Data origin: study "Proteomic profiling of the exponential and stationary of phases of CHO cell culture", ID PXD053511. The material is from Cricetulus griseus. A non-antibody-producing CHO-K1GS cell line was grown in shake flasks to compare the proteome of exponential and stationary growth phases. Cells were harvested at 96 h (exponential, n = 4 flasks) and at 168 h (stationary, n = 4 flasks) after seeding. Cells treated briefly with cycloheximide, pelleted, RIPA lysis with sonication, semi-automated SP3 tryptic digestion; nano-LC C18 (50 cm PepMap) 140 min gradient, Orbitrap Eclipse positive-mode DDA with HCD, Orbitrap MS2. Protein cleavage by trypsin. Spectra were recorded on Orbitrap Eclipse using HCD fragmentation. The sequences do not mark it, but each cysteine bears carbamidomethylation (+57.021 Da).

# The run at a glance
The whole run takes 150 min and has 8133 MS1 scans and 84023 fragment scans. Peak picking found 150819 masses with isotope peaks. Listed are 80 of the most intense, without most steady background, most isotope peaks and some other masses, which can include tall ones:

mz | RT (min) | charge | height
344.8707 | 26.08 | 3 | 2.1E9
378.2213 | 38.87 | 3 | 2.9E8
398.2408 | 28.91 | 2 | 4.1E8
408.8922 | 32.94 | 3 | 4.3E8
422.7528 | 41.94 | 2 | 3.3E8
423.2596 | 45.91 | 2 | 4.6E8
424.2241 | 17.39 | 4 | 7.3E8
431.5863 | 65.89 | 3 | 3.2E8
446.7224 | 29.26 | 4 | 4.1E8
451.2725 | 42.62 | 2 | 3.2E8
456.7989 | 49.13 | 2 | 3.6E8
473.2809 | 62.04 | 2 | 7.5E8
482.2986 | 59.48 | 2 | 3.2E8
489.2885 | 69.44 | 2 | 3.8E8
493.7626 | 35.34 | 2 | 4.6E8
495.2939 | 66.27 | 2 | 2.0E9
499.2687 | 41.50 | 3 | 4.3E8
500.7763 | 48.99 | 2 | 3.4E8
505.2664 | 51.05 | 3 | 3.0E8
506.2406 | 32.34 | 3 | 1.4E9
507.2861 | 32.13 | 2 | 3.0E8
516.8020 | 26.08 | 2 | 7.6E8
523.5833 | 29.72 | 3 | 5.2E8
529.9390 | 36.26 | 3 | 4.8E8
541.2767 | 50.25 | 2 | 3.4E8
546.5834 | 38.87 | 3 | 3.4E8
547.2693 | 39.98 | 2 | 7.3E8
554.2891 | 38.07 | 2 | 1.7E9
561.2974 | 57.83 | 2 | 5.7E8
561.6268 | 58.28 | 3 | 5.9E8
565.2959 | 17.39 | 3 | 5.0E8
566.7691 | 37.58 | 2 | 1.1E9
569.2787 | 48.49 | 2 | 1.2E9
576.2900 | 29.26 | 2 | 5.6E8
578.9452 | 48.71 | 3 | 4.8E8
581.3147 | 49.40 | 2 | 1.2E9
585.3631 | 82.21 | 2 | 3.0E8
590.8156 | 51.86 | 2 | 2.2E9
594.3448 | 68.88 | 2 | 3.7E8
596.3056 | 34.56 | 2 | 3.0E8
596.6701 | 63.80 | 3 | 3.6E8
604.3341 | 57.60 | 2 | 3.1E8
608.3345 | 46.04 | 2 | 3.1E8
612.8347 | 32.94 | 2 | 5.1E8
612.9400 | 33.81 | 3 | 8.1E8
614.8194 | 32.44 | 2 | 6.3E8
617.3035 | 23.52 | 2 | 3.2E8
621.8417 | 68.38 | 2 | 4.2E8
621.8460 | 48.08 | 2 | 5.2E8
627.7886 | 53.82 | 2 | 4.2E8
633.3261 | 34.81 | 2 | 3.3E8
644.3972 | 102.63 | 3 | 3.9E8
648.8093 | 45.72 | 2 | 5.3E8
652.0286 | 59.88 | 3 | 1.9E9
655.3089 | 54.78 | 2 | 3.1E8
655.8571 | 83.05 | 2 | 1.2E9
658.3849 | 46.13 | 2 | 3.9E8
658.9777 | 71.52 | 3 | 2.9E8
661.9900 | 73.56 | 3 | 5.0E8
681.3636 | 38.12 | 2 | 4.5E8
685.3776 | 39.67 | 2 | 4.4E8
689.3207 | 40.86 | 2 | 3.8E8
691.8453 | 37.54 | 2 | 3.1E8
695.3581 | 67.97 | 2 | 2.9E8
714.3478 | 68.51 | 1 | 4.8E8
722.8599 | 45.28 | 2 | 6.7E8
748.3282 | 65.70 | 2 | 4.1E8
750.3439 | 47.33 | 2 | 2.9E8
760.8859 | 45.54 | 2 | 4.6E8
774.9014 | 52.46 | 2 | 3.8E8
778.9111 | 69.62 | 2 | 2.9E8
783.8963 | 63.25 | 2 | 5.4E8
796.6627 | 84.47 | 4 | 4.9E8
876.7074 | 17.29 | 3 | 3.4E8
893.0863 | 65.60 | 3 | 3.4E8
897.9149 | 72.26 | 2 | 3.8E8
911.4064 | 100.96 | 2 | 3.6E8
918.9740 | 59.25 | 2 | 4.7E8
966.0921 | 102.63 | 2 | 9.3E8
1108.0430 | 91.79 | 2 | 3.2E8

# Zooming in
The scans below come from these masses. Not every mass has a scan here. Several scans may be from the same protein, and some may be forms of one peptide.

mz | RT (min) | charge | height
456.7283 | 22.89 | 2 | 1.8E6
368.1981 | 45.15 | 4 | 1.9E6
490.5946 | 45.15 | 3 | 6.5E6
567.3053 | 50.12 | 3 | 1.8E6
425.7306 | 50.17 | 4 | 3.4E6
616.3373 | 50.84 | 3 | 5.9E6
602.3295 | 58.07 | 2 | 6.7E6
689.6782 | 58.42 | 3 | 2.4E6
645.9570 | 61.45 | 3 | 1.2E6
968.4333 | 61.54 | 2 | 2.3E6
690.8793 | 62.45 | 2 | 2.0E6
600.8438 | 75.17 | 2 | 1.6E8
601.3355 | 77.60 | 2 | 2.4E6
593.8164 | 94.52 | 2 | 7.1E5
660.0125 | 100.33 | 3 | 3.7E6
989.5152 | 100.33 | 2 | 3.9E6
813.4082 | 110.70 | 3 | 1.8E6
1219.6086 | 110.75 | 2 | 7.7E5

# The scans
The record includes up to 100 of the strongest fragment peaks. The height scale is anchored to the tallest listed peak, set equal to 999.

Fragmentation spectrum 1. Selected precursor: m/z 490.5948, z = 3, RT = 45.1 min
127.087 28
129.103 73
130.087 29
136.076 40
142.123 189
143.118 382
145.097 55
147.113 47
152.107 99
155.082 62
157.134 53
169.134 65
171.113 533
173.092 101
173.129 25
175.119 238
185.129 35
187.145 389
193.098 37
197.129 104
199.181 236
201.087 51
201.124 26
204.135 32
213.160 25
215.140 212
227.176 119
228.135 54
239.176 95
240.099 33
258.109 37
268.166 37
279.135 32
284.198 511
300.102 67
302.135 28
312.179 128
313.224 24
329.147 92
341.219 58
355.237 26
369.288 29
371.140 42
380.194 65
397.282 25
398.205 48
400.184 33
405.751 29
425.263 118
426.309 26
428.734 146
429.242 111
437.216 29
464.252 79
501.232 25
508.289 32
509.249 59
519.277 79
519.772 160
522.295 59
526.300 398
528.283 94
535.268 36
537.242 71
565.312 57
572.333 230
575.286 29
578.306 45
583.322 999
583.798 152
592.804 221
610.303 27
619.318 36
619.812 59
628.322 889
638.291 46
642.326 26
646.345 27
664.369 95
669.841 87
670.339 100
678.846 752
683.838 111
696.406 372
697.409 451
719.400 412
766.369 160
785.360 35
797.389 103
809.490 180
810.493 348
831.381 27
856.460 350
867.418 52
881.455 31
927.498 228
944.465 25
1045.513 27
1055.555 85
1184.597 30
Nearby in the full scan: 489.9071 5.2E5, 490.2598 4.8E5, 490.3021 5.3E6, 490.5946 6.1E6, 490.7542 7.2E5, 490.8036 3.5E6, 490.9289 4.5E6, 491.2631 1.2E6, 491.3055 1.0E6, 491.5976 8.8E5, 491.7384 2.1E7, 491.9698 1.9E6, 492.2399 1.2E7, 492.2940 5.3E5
Call: LTAEQAHFFLHR (0.99)
Source protein: Laminin subunit alpha-5 (Lama5, G3HGW6)
Fragment matches:
- 175.12: y1
- 312.18: y2
- 425.26: y3
- 572.33: y4
- 719.40: y5
- 856.46: y6
- 428.73: y6(2+)
- 927.50: y7
- 464.25: y7(2+)
- 1055.56: y8
- 528.28: y8(2+)
- 1184.60: y9
- 592.80: y9(2+)
- 628.32: y10(2+)
- 678.85: y11(2+)
- 215.14: b2
- 1045.51: b9
- 519.77: y8-17(2+)
- 583.80: y9-18(2+)
- 619.32: y10-18(2+)
- 619.81: y10-17(2+)
- 669.84: y11-18(2+)
- 670.34: y11-17(2+)
- 197.13: b2-18
- 268.17: b3-18
- 187.15: a2
- 145.10: internal TA-28
- 155.08: internal TA-18
- 173.09: internal TA
- 201.09: internal AE
- 240.10: internal EQ-18
- 258.11: internal EQ
- 302.14: internal TAE
- 329.15: internal AEQ
- 400.18: internal AEQA
Apparently also in the isolation window: AVLLGPPGAGK, 2+, precursor 490.30. Ions: y1 147.11, b2 171.11, y2 204.14, b3 284.20, b4 397.28, y6 526.30, y7 583.32, y8 696.41, y9 809.49

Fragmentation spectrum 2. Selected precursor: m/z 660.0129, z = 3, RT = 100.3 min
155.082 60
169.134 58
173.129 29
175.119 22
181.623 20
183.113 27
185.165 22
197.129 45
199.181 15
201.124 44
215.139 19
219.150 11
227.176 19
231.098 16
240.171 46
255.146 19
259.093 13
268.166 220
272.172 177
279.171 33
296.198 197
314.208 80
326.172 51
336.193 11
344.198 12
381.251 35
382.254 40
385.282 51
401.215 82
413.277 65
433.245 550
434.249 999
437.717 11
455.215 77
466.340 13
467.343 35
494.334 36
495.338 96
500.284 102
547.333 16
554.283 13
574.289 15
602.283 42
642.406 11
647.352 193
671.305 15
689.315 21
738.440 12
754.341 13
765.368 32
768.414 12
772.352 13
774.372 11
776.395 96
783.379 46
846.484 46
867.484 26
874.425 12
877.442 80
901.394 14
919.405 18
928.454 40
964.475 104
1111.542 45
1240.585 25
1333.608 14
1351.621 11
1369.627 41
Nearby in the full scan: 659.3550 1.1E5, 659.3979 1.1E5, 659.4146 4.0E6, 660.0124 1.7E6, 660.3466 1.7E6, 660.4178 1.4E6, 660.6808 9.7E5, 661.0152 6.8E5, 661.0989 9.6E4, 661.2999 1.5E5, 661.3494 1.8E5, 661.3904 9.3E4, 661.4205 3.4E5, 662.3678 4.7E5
Call: VTLVPVEEFSTEFVEPR (0.99)
Source protein: Laminin subunit alpha-5 (Lama5, G3HGW6)
Fragment matches:
- 175.12: y1
- 272.17: y2
- 401.22: y3
- 500.28: y4
- 647.35: y5
- 776.40: y6
- 877.44: y7
- 964.48: y8
- 1111.54: y9
- 1240.59: y10
- 1369.63: y11
- 783.38: y13(2+)
- 201.12: b2
- 314.21: b3
- 413.28: b4
- 738.44: b7
- 867.48: b8
- 255.15: y2-17
- 1351.62: y11-18
- 774.37: y13-18(2+)
- 183.11: b2-18
- 296.20: b3-18
- 173.13: a2
- 385.28: a4
- 326.17: internal PVE
- 455.22: internal PVEE
- 602.28: internal PVEEF
- 689.32: internal PVEEFS

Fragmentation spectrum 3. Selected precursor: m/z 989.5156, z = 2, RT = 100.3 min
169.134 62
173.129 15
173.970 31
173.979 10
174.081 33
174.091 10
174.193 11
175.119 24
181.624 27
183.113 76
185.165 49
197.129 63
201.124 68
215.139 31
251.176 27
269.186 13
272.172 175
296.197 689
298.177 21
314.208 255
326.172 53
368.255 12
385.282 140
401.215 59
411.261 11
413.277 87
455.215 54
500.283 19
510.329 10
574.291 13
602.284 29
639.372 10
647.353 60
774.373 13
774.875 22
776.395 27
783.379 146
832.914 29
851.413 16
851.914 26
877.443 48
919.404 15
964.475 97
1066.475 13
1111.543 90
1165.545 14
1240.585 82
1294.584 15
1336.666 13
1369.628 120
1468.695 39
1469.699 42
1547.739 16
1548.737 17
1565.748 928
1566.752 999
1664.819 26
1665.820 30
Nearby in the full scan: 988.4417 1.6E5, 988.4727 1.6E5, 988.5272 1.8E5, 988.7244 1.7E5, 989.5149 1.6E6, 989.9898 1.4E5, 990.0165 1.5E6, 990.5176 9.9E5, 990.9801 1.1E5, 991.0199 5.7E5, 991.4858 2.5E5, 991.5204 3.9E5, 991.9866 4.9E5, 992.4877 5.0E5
The same neutral mass as scan 2, at another charge and at about the same time. The peaks in common include that scan's y5, y6, y7, y8, y9, y10, y11 and y13(2+).
Call: VTLVPVEEFSTEFVEPR (0.99)
Source protein: Laminin subunit alpha-5 (Lama5, G3HGW6)
Fragment matches:
- 175.12: y1
- 272.17: y2
- 401.22: y3
- 500.28: y4
- 647.35: y5
- 776.40: y6
- 877.44: y7
- 964.48: y8
- 1111.54: y9
- 1240.59: y10
- 1369.63: y11
- 1468.70: y12
- 1565.75: y13
- 783.38: y13(2+)
- 1664.82: y14
- 832.91: y14(2+)
- 201.12: b2
- 314.21: b3
- 413.28: b4
- 510.33: b5
- 1547.74: y13-18
- 1548.74: y13-17
- 774.37: y13-18(2+)
- 183.11: b2-18
- 296.20: b3-18
- 173.13: a2
- 385.28: a4
- 169.13: internal VP-28
- 197.13: internal VP
- 215.14: internal TL
- 326.17: internal PVE
- 411.26: internal TLVP
- 455.22: internal PVEE
- 602.28: internal PVEEF
- 774.88: y13-18(2+) M+1
- 1469.70: y12 M+1
- 1566.75: y13 M+1
- 1665.82: y14 M+1

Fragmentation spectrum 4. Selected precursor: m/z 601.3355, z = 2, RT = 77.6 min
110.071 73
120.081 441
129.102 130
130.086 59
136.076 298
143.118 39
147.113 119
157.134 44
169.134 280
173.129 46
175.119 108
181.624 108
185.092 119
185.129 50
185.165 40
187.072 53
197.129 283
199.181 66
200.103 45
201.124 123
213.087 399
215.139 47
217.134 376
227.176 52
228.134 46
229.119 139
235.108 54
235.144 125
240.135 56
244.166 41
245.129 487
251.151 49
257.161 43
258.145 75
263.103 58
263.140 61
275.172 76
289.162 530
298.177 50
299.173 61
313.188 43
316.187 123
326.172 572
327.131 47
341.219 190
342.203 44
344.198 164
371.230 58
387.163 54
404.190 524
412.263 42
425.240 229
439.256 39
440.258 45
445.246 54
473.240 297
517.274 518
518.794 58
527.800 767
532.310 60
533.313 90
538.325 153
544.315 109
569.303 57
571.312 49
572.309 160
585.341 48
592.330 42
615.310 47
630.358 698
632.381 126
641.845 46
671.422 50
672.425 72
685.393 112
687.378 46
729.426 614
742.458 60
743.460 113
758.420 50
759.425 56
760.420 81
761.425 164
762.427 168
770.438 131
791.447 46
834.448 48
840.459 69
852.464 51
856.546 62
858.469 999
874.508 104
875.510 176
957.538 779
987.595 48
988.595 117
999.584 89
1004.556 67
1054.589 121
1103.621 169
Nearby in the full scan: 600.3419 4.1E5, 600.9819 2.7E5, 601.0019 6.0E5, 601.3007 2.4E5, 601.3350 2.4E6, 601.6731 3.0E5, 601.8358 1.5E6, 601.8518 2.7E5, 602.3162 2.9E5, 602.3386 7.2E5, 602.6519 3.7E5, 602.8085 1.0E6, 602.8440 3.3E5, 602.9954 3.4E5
Call: FPVEVLIN[Deamidated]GGR (0.99)
Source protein: Laminin subunit alpha-5 (Lama5, G3HGW6)
Fragment matches:
- 175.12: y1
- 289.16: y3
- 404.19: y4
- 517.27: y5
- 630.36: y6
- 729.43: y7
- 858.47: y8
- 957.54: y9
- 1054.59: y10
- 527.80: y10(2+)
- 245.13: b2
- 344.20: b3
- 473.24: b4
- 572.31: b5
- 685.39: b6
- 387.16: y4-17
- 840.46: y8-18
- 518.79: y10-18(2+)
- 217.13: a2
- 445.25: a4
- 544.32: a5
- 592.33: precursor-18(2+)
- 169.13: internal PV-28
- 197.13: internal PV
- 199.18: internal LI-28
- 201.12: internal VE-28
- 227.18: internal LI
- 229.12: internal VE
- 326.17: internal PVE
- 342.20: internal EVL
- 425.24: internal PVEV
- 538.33: internal PVEVL
- 120.08: immonium F

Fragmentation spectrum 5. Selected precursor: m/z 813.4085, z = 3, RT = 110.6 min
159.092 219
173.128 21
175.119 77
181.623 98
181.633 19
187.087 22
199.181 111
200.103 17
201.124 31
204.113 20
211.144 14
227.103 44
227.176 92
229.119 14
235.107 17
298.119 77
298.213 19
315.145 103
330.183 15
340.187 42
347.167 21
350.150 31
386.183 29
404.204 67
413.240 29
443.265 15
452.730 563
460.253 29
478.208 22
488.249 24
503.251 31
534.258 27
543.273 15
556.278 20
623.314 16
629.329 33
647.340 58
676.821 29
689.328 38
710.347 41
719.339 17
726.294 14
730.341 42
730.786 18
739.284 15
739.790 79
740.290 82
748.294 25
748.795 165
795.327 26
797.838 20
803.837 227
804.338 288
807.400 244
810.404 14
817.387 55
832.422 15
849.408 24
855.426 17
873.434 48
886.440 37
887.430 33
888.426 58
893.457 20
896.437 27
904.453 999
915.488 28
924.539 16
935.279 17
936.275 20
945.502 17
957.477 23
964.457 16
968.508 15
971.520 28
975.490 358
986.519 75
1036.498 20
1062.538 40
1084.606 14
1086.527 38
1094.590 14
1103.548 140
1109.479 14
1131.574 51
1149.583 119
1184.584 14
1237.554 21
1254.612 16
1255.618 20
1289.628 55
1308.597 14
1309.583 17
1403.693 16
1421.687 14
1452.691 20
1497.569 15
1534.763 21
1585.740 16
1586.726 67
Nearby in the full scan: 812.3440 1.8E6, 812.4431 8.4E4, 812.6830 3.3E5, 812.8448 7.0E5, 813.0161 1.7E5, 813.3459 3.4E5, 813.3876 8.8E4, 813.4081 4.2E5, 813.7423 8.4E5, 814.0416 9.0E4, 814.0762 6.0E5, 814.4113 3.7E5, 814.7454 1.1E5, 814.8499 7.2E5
Call: LLADSFPELYWQAPPSYLGDR (0.99)
Source protein: Laminin subunit alpha-5 (Lama5, G3HGW6)
Fragment matches:
- 175.12: y1
- 347.17: y3
- 460.25: y4
- 623.31: y5
- 710.35: y6
- 807.40: y7
- 404.20: y7(2+)
- 904.45: y8
- 452.73: y8(2+)
- 975.49: y9
- 488.25: y9(2+)
- 1103.55: y10
- 1289.63: y11
- 1452.69: y12
- 896.44: y15(2+)
- 227.18: b2
- 298.21: b3
- 413.24: b4
- 647.34: b6
- 873.43: b8
- 986.52: b9
- 1149.58: b10
- 1534.76: b13
- 886.44: y8-18
- 887.43: y8-17
- 957.48: y9-18
- 1086.53: y10-17
- 543.27: y10-18(2+)
- 629.33: b6-18
- 855.43: b8-18
- 968.51: b9-18
- 1131.57: b10-18
- 199.18: a2
- 200.10: internal QA
- 227.10: internal PE
- 235.11: internal SF
- 315.15: internal WQ
- 340.19: internal PEL
- 350.15: internal YW
- 386.18: internal WQA
- 478.21: internal YWQ
- 503.25: internal PELY
- 689.33: internal PELYW
- 817.39: internal PELYWQ
- 159.09: immonium W

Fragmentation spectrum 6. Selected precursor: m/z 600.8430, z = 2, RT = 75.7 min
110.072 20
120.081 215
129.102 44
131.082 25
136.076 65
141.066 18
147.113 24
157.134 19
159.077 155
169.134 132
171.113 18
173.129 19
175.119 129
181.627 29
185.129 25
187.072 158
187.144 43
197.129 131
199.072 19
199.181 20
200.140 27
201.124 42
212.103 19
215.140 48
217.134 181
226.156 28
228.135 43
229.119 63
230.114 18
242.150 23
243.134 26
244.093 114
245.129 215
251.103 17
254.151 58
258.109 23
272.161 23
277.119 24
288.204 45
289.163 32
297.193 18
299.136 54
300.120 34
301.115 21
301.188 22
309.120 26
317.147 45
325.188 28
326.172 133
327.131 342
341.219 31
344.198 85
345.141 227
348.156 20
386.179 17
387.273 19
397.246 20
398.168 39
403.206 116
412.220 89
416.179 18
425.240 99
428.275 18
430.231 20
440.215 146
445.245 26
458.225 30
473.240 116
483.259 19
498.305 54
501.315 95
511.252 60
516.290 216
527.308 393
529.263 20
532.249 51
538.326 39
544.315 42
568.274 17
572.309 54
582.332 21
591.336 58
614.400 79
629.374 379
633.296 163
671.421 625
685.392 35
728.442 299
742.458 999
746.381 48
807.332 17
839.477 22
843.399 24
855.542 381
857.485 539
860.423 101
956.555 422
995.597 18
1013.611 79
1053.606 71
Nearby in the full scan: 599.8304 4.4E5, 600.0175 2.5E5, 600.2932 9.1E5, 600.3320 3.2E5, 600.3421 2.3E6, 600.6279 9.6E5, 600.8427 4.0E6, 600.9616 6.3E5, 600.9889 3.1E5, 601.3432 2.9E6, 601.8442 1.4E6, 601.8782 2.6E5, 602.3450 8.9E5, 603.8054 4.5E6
Relative to scan 4, this peptide measures about 0.99 Da lighter. Recurring here: scan 4's b2, b3, b4, b5, b6, y1 and y3. Moved by the same mass: scan 4's y4 to 403.21, y5 to 516.29, y6 to 629.37, y7 to 728.44, y8 to 857.49.
Call: FPVEVLINGGR (0.99)
Source protein: Laminin subunit alpha-5 (Lama5, G3HGW6)
Fragment matches:
- 175.12: y1
- 289.16: y3
- 403.21: y4
- 516.29: y5
- 629.37: y6
- 728.44: y7
- 857.49: y8
- 956.56: y9
- 1053.61: y10
- 527.31: y10(2+)
- 245.13: b2
- 344.20: b3
- 473.24: b4
- 572.31: b5
- 685.39: b6
- 386.18: y4-17
- 839.48: y8-18
- 217.13: a2
- 445.25: a4
- 544.32: a5
- 326.17: internal PVE
- 341.22: internal LIN
- 425.24: internal PVEV
- 538.33: internal PVEVL
- 120.08: immonium F

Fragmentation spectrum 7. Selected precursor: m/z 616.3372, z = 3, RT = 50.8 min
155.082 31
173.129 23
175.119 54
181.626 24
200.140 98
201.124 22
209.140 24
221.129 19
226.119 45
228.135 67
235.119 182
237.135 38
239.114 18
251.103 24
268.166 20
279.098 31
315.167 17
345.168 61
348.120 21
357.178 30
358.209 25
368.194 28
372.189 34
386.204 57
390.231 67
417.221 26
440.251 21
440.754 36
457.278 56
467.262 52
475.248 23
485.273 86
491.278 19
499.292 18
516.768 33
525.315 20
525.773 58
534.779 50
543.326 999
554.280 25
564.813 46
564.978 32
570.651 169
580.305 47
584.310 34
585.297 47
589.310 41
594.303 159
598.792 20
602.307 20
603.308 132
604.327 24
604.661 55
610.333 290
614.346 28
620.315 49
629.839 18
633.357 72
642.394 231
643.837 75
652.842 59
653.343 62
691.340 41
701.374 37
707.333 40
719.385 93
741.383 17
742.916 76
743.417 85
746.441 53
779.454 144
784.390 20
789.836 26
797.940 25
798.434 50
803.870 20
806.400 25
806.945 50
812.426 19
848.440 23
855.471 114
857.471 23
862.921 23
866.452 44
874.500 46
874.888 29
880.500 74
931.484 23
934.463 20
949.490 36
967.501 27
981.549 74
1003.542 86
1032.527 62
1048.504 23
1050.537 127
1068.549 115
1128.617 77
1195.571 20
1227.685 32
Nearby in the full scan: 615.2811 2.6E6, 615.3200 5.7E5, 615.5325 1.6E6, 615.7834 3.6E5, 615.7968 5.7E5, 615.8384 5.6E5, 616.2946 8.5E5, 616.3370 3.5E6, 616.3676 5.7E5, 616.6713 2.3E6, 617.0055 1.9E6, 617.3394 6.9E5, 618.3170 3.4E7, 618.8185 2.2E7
Call: HPQGTVVFTTHVPTLGR (0.99)
Source protein: Laminin subunit alpha-5 (Lama5, G3HGW6)
Fragment matches:
- 175.12: y1
- 543.33: y5
- 642.39: y6
- 779.45: y7
- 390.23: y7(2+)
- 880.50: y8
- 440.75: y8(2+)
- 981.55: y9
- 491.28: y9(2+)
- 1128.62: y10
- 564.81: y10(2+)
- 1227.69: y11
- 614.35: y11(2+)
- 742.92: y14(2+)
- 806.95: y15(2+)
- 855.47: y16(2+)
- 570.65: y16(3+)
- 235.12: b2
- 620.32: b6
- 719.39: b7
- 866.45: b8
- 967.50: b9
- 1068.55: b10
- 534.78: b10(2+)
- 603.31: b11(2+)
- 652.84: b12(2+)
- 701.37: b13(2+)
- 525.32: y5-18
- 797.94: y15-18(2+)
- 798.43: y15-17(2+)
- 345.17: b3-18
- 602.31: b6-18
- 848.44: b8-18
- 949.49: b9-18
- 475.25: b9-18(2+)
- 1050.54: b10-18
- 525.77: b10-18(2+)
- 594.30: b11-18(2+)
- 643.84: b12-18(2+)
- 610.33: precursor-18(3+)
- 173.13: internal TV-28
- 201.12: internal TV
- 209.14: internal HV-28
- 226.12: internal PQ
- 237.14: internal HV
- 239.11: internal TH
- 386.20: internal QGTV
- 653.34: b12(2+) M+1
- 743.42: y14(2+) M+1
Apparently also in the isolation window: YDSVSVFNGAVSDDSKR, 3+, precursor 615.96. Ions: b2 279.10, y6 707.33, y7 806.40, y9 934.46, y10 1048.50, y11 1195.57

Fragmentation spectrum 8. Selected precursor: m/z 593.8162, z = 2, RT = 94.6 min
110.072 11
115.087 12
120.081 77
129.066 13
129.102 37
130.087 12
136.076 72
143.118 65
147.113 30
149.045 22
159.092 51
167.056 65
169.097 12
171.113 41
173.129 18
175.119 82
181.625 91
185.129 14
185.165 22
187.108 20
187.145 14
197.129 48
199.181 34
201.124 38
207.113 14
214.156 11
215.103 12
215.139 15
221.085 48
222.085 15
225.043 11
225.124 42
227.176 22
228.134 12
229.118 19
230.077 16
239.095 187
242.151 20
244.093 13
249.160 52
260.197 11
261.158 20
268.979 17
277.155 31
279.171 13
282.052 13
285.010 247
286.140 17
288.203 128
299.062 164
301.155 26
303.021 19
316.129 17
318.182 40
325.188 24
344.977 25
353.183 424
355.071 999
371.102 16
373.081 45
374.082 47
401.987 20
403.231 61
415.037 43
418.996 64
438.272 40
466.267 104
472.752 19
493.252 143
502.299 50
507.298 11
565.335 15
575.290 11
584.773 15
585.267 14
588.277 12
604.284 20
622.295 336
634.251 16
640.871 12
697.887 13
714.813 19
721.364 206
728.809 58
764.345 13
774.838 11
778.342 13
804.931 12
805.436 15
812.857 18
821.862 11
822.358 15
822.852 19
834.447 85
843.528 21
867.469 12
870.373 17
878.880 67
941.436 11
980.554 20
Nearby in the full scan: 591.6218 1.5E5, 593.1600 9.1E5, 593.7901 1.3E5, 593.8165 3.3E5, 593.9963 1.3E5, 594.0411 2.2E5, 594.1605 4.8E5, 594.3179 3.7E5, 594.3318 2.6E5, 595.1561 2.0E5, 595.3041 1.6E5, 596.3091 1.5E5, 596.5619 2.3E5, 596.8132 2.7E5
Call: [Gln->pyro-Glu]-QLQLVEGNFR (0.99)
Source protein: Laminin subunit alpha-5 (Lama5, G3HGW6)
Fragment matches:
- 175.12: y1
- 493.25: y4
- 622.30: y5
- 721.36: y6
- 834.45: y7
- 225.12: b2
- 353.18: b3
- 466.27: b4
- 565.34: b5
- 604.28: y5-18
- 472.75: y8-18(2+)
- 207.11: b2-18
- 197.13: a2
- 325.19: a3
- 438.27: a4
- 286.14: internal VEG
- 120.08: immonium F

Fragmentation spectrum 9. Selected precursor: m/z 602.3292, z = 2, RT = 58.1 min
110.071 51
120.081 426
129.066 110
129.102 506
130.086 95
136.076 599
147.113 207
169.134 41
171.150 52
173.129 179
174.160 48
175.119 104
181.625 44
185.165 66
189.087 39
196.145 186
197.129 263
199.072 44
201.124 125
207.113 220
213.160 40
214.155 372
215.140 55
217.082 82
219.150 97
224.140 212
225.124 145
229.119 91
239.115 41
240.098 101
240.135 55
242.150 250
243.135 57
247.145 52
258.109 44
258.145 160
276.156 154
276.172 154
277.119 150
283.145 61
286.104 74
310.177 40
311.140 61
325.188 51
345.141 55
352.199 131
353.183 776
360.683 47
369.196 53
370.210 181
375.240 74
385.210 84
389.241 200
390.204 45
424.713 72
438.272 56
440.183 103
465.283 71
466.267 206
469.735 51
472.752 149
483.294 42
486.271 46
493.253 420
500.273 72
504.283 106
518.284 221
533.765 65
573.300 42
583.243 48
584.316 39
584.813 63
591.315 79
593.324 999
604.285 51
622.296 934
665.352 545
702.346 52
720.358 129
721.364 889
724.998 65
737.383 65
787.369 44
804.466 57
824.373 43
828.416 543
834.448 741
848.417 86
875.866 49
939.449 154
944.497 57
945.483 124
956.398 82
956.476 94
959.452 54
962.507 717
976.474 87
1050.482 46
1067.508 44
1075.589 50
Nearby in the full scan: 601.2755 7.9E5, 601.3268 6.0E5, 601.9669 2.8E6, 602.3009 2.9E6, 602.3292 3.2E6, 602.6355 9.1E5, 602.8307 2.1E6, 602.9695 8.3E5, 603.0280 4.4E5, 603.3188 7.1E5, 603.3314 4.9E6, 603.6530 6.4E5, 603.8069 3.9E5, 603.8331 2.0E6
Relative to scan 8, the neutral mass is about 17.03 Da heavier. Shared peaks include that scan's y1, y4, y5, y6 and y7. Moved by the same mass: scan 8's b2 to 242.15, b3 to 370.21, b4 to 483.29.
Call: QLQLVEGNFR (0.99)
Source protein: Laminin subunit alpha-5 (Lama5, G3HGW6)
Fragment matches:
- 175.12: y1
- 493.25: y4
- 622.30: y5
- 721.36: y6
- 834.45: y7
- 962.51: y8
- 1075.59: y9
- 242.15: b2
- 370.21: b3
- 483.29: b4
- 604.29: y5-18
- 944.50: y8-18
- 945.48: y8-17
- 472.75: y8-18(2+)
- 224.14: b2-18
- 225.12: b2-17
- 352.20: b3-18
- 353.18: b3-17
- 465.28: b4-18
- 466.27: b4-17
- 214.16: a2
- 593.32: precursor-18(2+)
- 185.17: internal LV-28
- 201.12: internal VE-28
- 213.16: internal LV
- 229.12: internal VE
- 120.08: immonium F
Apparently also in the isolation window: FKVESEQQYFEIEK, 3+, precursor 601.97. Ions: y1 147.11, y2 276.16, b2 276.17, b3 375.24, y3 389.24, b4 504.28, y4 518.28, b5 591.32, y5 665.35, b6 720.36, y6 828.42, b7 848.42, y7 956.48, b8 976.47

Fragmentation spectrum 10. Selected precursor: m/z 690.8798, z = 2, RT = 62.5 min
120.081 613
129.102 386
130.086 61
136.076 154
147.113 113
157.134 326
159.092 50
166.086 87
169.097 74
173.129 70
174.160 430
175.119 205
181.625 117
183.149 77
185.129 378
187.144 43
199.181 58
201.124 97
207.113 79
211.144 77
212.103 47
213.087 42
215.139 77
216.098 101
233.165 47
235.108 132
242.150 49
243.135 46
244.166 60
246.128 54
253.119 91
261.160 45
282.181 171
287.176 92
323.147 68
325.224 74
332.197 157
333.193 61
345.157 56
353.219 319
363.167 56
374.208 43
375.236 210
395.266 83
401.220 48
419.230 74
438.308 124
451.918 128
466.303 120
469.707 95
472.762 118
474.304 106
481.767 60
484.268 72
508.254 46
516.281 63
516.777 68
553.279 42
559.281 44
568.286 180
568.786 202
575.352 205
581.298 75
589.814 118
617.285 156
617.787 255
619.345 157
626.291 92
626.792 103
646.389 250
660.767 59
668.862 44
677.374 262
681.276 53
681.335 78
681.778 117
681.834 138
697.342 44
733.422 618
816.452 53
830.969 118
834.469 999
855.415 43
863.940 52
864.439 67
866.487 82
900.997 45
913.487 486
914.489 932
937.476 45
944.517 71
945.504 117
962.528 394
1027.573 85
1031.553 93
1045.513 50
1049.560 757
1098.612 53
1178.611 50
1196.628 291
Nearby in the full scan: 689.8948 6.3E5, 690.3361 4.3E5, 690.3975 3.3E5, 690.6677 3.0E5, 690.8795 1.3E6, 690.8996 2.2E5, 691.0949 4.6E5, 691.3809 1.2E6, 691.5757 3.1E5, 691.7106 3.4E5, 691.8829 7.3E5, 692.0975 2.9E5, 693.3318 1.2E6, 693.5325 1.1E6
Call: ALFSQTSATVSLR (0.99)
Source protein: Laminin subunit alpha-5 (Lama5, G3HGW6)
Fragment matches:
- 175.12: y1
- 375.24: y3
- 474.30: y4
- 575.35: y5
- 646.39: y6
- 733.42: y7
- 834.47: y8
- 962.53: y9
- 481.77: y9(2+)
- 1049.56: y10
- 1196.63: y11
- 185.13: b2
- 332.20: b3
- 419.23: b4
- 816.45: y8-18
- 944.52: y9-18
- 945.50: y9-17
- 472.76: y9-18(2+)
- 1031.55: y10-18
- 516.28: y10-18(2+)
- 1178.61: y11-18
- 589.81: y11-18(2+)
- 401.22: b4-18
- 157.13: a2
- 173.13: internal TV-28
- 201.12: internal TV
- 207.11: internal FS-28
- 216.10: internal SQ
- 233.17: internal LF-28
- 235.11: internal FS
- 261.16: internal LF
- 345.16: internal FSQ-18
- 363.17: internal FSQ
- 120.08: immonium F
- 516.78: y10-18(2+) M+1

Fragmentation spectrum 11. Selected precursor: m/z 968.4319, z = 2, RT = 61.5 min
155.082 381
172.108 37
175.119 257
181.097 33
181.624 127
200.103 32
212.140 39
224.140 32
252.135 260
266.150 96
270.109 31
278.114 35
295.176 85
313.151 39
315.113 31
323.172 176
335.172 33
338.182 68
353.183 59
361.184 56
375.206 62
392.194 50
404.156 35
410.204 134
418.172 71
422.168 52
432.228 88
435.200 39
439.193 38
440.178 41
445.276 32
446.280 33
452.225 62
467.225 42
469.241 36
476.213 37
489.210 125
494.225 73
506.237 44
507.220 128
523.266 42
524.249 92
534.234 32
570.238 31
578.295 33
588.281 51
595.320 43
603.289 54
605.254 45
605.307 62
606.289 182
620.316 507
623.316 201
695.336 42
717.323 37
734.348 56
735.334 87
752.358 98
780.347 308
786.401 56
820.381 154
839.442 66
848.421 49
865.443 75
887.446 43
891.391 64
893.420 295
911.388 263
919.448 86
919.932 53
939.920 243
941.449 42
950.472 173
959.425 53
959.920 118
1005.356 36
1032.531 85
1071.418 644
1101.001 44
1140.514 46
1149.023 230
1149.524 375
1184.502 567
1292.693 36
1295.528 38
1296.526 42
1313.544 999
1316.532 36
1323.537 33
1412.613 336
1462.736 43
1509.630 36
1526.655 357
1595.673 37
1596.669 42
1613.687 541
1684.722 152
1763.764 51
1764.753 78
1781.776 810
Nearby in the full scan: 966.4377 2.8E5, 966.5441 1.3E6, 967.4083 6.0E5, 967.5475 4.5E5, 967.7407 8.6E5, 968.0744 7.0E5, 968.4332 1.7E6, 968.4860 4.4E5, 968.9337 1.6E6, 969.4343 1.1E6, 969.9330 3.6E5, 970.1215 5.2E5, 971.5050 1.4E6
Call: GPPASNVELCMCPANYR (0.99)
Source protein: Laminin subunit alpha-5 (Lama5, G3HGW6)
Fragment matches:
- 175.12: y1
- 338.18: y2
- 452.23: y3
- 523.27: y4
- 620.32: y5
- 780.35: y6
- 911.39: y7
- 1071.42: y8
- 1184.50: y9
- 1313.54: y10
- 1412.61: y11
- 1526.66: y12
- 1613.69: y13
- 1684.72: y14
- 1781.78: y15
- 891.39: y15(2+)
- 939.92: y16(2+)
- 155.08: b2
- 252.14: b3
- 323.17: b4
- 410.20: b5
- 524.25: b6
- 623.32: b7
- 752.36: b8
- 865.44: b9
- 1316.53: b12
- 435.20: y3-17
- 603.29: y5-17
- 1295.53: y10-18
- 1296.53: y10-17
- 1509.63: y12-17
- 1595.67: y13-18
- 1596.67: y13-17
- 1763.76: y15-18
- 1764.75: y15-17
- 392.19: b5-18
- 506.24: b6-18
- 507.22: b6-17
- 605.31: b7-18
- 606.29: b7-17
- 734.35: b8-18
- 735.33: b8-17
- 848.42: b9-17
- 224.14: a3
- 295.18: a4
- 595.32: a7
- 959.43: precursor-18(2+)
- 959.92: precursor-17(2+)
- 266.15: internal PPA
- 278.11: internal NY
- 353.18: internal PPAS
- 467.23: internal PPASN
- 469.24: internal PASNV

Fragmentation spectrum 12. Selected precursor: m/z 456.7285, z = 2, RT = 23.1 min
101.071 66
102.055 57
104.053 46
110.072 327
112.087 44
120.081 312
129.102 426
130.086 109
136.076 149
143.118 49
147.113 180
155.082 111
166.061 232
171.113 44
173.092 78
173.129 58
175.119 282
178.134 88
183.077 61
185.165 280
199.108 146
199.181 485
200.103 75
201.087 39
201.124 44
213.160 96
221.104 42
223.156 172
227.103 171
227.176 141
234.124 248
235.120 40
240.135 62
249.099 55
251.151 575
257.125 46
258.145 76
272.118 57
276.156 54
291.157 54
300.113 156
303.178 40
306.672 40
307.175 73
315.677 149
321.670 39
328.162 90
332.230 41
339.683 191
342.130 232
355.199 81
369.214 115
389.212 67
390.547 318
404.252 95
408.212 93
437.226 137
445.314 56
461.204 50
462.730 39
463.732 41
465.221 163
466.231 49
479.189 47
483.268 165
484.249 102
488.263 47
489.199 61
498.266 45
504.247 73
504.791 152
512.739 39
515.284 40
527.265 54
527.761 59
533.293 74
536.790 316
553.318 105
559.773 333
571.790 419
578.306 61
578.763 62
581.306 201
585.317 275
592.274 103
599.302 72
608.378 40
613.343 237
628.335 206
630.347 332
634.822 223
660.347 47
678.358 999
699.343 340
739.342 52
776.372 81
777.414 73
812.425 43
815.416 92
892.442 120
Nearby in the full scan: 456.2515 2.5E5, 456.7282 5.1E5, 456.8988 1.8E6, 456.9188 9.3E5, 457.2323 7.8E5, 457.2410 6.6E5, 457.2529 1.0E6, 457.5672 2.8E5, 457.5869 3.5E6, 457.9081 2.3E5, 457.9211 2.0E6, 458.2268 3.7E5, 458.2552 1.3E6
Call: no reliable match

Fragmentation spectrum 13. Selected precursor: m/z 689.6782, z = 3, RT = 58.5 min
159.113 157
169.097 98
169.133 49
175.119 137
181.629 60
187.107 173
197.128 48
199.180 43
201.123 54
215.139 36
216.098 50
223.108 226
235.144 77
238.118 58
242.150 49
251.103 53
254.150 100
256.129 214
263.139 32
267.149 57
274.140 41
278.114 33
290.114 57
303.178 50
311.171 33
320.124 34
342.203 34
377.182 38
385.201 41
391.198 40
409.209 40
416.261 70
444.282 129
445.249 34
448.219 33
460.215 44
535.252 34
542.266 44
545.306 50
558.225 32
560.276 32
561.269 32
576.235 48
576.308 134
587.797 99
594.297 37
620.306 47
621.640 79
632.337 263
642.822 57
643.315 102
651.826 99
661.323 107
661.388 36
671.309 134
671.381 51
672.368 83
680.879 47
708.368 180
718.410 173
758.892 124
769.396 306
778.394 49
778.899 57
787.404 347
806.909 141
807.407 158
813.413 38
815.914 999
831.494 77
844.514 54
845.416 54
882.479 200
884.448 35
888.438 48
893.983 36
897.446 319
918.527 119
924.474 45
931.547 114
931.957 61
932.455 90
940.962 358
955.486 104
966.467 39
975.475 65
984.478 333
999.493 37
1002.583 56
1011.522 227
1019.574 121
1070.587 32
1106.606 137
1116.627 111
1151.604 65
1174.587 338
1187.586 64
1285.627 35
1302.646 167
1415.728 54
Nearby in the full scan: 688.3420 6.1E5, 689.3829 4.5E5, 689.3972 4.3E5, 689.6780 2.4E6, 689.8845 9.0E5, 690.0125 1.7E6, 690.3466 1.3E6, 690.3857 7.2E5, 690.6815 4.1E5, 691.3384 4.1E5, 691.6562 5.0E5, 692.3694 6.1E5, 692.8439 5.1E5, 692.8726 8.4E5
Call: VSSYGGTLQYELHSEIQR (0.99)
Source protein: Laminin subunit alpha-5 (Lama5, G3HGW6)
Fragment matches:
- 175.12: y1
- 303.18: y2
- 416.26: y3
- 545.31: y4
- 632.34: y5
- 769.40: y6
- 385.20: y6(2+)
- 882.48: y7
- 1011.52: y8
- 1174.59: y9
- 587.80: y9(2+)
- 1302.65: y10
- 651.83: y10(2+)
- 1415.73: y11
- 708.37: y11(2+)
- 758.89: y12(2+)
- 787.40: y13(2+)
- 815.91: y14(2+)
- 897.45: y15(2+)
- 940.96: y16(2+)
- 984.48: y17(2+)
- 187.11: b2
- 274.14: b3
- 1285.63: y10-17
- 642.82: y10-18(2+)
- 643.32: y10-17(2+)
- 778.39: y13-18(2+)
- 806.91: y14-18(2+)
- 807.41: y14-17(2+)
- 888.44: y15-18(2+)
- 931.96: y16-18(2+)
- 932.46: y16-17(2+)
- 975.48: y17-18(2+)
- 169.10: b2-18
- 256.13: b3-18
- 159.11: a2
- 197.13: internal TL-18
- 215.14: internal TL
- 216.10: internal GGT
- 223.11: internal SY-28
- 242.15: internal LQ
- 251.10: internal SY
- 278.11: internal YGG
- 778.90: y13-18(2+) M+1
Apparently also in the isolation window: VYNASSTIVPSLK, 2+, precursor 689.88. Ions: b2 263.14, b3 377.18, y4 444.28, b4 448.22, b5 535.25, y8 844.51, y9 931.55, y10 1002.58, y11 1116.63

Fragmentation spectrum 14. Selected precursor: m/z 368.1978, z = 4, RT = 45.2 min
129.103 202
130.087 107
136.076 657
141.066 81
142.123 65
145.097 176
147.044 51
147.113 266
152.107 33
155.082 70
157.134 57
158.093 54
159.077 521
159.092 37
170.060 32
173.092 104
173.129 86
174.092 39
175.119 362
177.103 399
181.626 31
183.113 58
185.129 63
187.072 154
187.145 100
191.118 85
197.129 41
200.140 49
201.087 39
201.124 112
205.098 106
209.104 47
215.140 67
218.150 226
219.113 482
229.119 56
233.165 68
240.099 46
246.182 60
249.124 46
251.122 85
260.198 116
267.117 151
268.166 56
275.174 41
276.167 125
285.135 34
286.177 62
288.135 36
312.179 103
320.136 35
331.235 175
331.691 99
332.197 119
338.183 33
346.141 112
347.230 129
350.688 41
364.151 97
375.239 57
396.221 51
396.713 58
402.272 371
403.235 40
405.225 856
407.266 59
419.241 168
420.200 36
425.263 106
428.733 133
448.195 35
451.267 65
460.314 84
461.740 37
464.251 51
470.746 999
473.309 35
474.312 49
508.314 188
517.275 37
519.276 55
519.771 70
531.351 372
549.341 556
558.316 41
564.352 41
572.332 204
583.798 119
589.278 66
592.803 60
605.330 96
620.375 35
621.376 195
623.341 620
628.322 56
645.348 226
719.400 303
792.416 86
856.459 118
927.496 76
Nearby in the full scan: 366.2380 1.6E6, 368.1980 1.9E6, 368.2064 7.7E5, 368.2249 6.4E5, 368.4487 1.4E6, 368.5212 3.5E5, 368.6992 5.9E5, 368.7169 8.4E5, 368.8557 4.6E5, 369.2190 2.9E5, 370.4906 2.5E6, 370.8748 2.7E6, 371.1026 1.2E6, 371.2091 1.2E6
The same neutral mass as scan 1, in a different charge state and at about the same time. Recurring here: that scan's y4, y5, y6, y6(2+), y7, y7(2+), y9(2+) and y10(2+).
Call: LTAEQAHFFLHR (0.99)
Source protein: Laminin subunit alpha-5 (Lama5, G3HGW6)
Fragment matches:
- 175.12: y1
- 312.18: y2
- 425.26: y3
- 572.33: y4
- 719.40: y5
- 856.46: y6
- 428.73: y6(2+)
- 927.50: y7
- 464.25: y7(2+)
- 592.80: y9(2+)
- 628.32: y10(2+)
- 215.14: b2
- 286.18: b3
- 158.09: y1-17
- 519.77: y8-17(2+)
- 583.80: y9-18(2+)
- 197.13: b2-18
- 268.17: b3-18
- 187.15: a2

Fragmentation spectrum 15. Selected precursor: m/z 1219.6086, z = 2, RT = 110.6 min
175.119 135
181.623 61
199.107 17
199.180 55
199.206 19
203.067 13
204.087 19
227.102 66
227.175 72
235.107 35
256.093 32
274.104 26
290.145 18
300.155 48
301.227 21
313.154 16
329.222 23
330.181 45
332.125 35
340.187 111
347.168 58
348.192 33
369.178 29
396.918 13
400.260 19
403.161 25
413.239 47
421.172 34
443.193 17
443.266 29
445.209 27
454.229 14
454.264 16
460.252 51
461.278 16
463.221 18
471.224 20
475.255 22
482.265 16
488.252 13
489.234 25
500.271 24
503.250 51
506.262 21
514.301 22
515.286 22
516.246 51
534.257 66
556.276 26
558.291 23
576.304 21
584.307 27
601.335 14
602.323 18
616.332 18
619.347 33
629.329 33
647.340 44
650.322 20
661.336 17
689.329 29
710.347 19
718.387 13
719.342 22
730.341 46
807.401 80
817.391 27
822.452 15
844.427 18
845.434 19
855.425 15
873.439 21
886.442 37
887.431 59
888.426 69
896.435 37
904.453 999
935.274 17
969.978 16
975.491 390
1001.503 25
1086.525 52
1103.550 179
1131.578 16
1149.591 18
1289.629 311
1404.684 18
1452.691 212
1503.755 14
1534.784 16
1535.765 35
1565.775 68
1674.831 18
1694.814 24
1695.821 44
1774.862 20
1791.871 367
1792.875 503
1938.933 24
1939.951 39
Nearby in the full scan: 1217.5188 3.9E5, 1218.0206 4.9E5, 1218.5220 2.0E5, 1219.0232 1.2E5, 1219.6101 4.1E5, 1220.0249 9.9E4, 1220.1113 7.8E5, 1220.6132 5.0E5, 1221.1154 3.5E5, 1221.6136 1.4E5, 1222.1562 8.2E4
The same neutral mass as scan 5, at another charge and at about the same time. The peaks in common include that scan's y6, y7, y8, y9, y10, y11, y12 and y15(2+).
Call: LLADSFPELYWQAPPSYLGDR (0.99)
Source protein: Laminin subunit alpha-5 (Lama5, G3HGW6)
Fragment matches:
- 175.12: y1
- 290.15: y2
- 347.17: y3
- 460.25: y4
- 710.35: y6
- 807.40: y7
- 904.45: y8
- 975.49: y9
- 1103.55: y10
- 1289.63: y11
- 1452.69: y12
- 1565.78: y13
- 1694.81: y14
- 1791.87: y15
- 896.44: y15(2+)
- 1938.93: y16
- 969.98: y16(2+)
- 227.18: b2
- 413.24: b4
- 500.27: b5
- 647.34: b6
- 873.44: b8
- 1149.59: b10
- 886.44: y8-18
- 887.43: y8-17
- 1086.53: y10-17
- 482.27: b5-18
- 629.33: b6-18
- 855.43: b8-18
- 1131.58: b10-18
- 199.18: a2
- 619.35: a6
- 199.11: internal PE-28
- 203.07: internal DS
- 227.10: internal PE
- 235.11: internal SF
- 256.09: internal ADS-18
- 274.10: internal ADS
- 300.16: internal LAD
- 340.19: internal PEL
- 421.17: internal ADSF
- 445.21: internal PPSY
- 503.25: internal PELY
- 558.29: internal PPSYL
- 689.33: internal PELYW
- 817.39: internal PELYWQ
- 1695.82: y14 M+1
- 1792.88: y15 M+1
- 1939.95: y16 M+1

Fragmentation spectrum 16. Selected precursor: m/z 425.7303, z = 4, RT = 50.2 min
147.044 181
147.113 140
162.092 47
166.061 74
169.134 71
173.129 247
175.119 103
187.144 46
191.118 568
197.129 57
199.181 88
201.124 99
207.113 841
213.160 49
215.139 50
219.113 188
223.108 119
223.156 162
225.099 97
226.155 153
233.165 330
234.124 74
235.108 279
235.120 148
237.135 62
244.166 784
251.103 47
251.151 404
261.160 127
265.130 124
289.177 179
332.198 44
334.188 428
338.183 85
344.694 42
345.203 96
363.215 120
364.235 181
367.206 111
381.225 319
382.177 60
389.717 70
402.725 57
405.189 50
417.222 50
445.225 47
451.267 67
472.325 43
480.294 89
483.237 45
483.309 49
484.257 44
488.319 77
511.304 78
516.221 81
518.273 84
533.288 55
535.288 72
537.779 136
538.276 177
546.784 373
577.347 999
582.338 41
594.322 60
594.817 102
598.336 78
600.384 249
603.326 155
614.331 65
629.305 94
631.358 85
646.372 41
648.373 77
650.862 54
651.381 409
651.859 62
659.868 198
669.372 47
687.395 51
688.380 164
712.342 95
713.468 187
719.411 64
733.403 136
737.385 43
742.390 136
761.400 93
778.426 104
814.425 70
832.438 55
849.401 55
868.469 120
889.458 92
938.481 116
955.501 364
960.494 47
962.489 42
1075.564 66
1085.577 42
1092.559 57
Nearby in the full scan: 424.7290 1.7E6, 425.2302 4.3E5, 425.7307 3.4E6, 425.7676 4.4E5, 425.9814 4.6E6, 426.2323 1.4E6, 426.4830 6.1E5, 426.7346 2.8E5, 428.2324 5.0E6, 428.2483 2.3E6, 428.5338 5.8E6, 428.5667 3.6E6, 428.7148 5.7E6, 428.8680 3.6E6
Call: YAFLLHSYQPVHPK (0.99)
Source protein: Laminin subunit alpha-5 (Lama5, G3HGW6)
Fragment matches:
- 147.11: y1
- 244.17: y2
- 381.23: y3
- 191.12: y3(2+)
- 480.29: y4
- 577.35: y5
- 289.18: y5(2+)
- 868.47: y7
- 955.50: y8
- 1092.56: y9
- 546.78: y9(2+)
- 603.33: y10(2+)
- 659.87: y11(2+)
- 733.40: y12(2+)
- 367.21: y12(4+)
- 235.11: b2
- 382.18: b3
- 832.44: b7
- 226.16: y2-18
- 363.22: y3-18
- 688.38: y6-17
- 344.69: y6-17(2+)
- 938.48: y8-17
- 537.78: y9-18(2+)
- 538.28: y9-17(2+)
- 594.32: y10-18(2+)
- 594.82: y10-17(2+)
- 650.86: y11-18(2+)
- 814.43: b7-18
- 207.11: a2
- 169.13: internal PV-28
- 197.13: internal PV
- 219.11: internal AF
- 223.11: internal SY-28
- 223.16: internal LH-28
- 225.10: internal HS
- 233.17: internal FL-28
- 235.12: internal HP
- 237.14: internal VH
- 251.10: internal SY
- 251.15: internal LH
- 261.16: internal FL
- 332.20: internal AFL
- 334.19: internal PVH
- 338.18: internal LHS
- 364.24: internal LLH
- 451.27: internal LLHS
- 511.30: internal FLLH
- 516.22: internal HSYQ

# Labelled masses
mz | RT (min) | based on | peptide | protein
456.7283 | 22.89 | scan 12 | unlabelled | -
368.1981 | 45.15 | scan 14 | LTAEQAHFFLHR | Lama5
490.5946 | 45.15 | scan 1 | LTAEQAHFFLHR | Lama5
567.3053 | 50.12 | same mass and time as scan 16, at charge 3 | YAFLLHSYQPVHPK | Lama5
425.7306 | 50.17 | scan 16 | YAFLLHSYQPVHPK | Lama5
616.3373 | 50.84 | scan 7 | HPQGTVVFTTHVPTLGR | Lama5
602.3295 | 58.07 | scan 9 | QLQLVEGNFR | Lama5
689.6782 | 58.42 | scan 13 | VSSYGGTLQYELHSEIQR | Lama5
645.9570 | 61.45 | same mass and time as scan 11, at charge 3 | GPPASNVELCMCPANYR | Lama5
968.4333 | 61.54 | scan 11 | GPPASNVELCMCPANYR | Lama5
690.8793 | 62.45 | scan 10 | ALFSQTSATVSLR | Lama5
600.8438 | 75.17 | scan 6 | FPVEVLINGGR | Lama5
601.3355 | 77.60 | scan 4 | FPVEVLIN[Deamidated]GGR | Lama5
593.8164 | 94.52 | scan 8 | [Gln->pyro-Glu]-QLQLVEGNFR | Lama5
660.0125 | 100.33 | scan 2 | VTLVPVEEFSTEFVEPR | Lama5
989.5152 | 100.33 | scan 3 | VTLVPVEEFSTEFVEPR | Lama5
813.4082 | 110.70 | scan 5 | LLADSFPELYWQAPPSYLGDR | Lama5
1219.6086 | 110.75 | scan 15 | LLADSFPELYWQAPPSYLGDR | Lama5

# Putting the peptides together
- Scans 1, 2, 3, 4, 5, 6, 7, 8, 9, 10, 11, 13, 14, 15 and 16: 10 peptides of Laminin subunit alpha-5 (Lama5, G3HGW6). These scans cover residues 1180-1208, 1287-1328, 1685-1723, 1762-1771, 1798-1810 and 1823-1839 of its 3735 residues.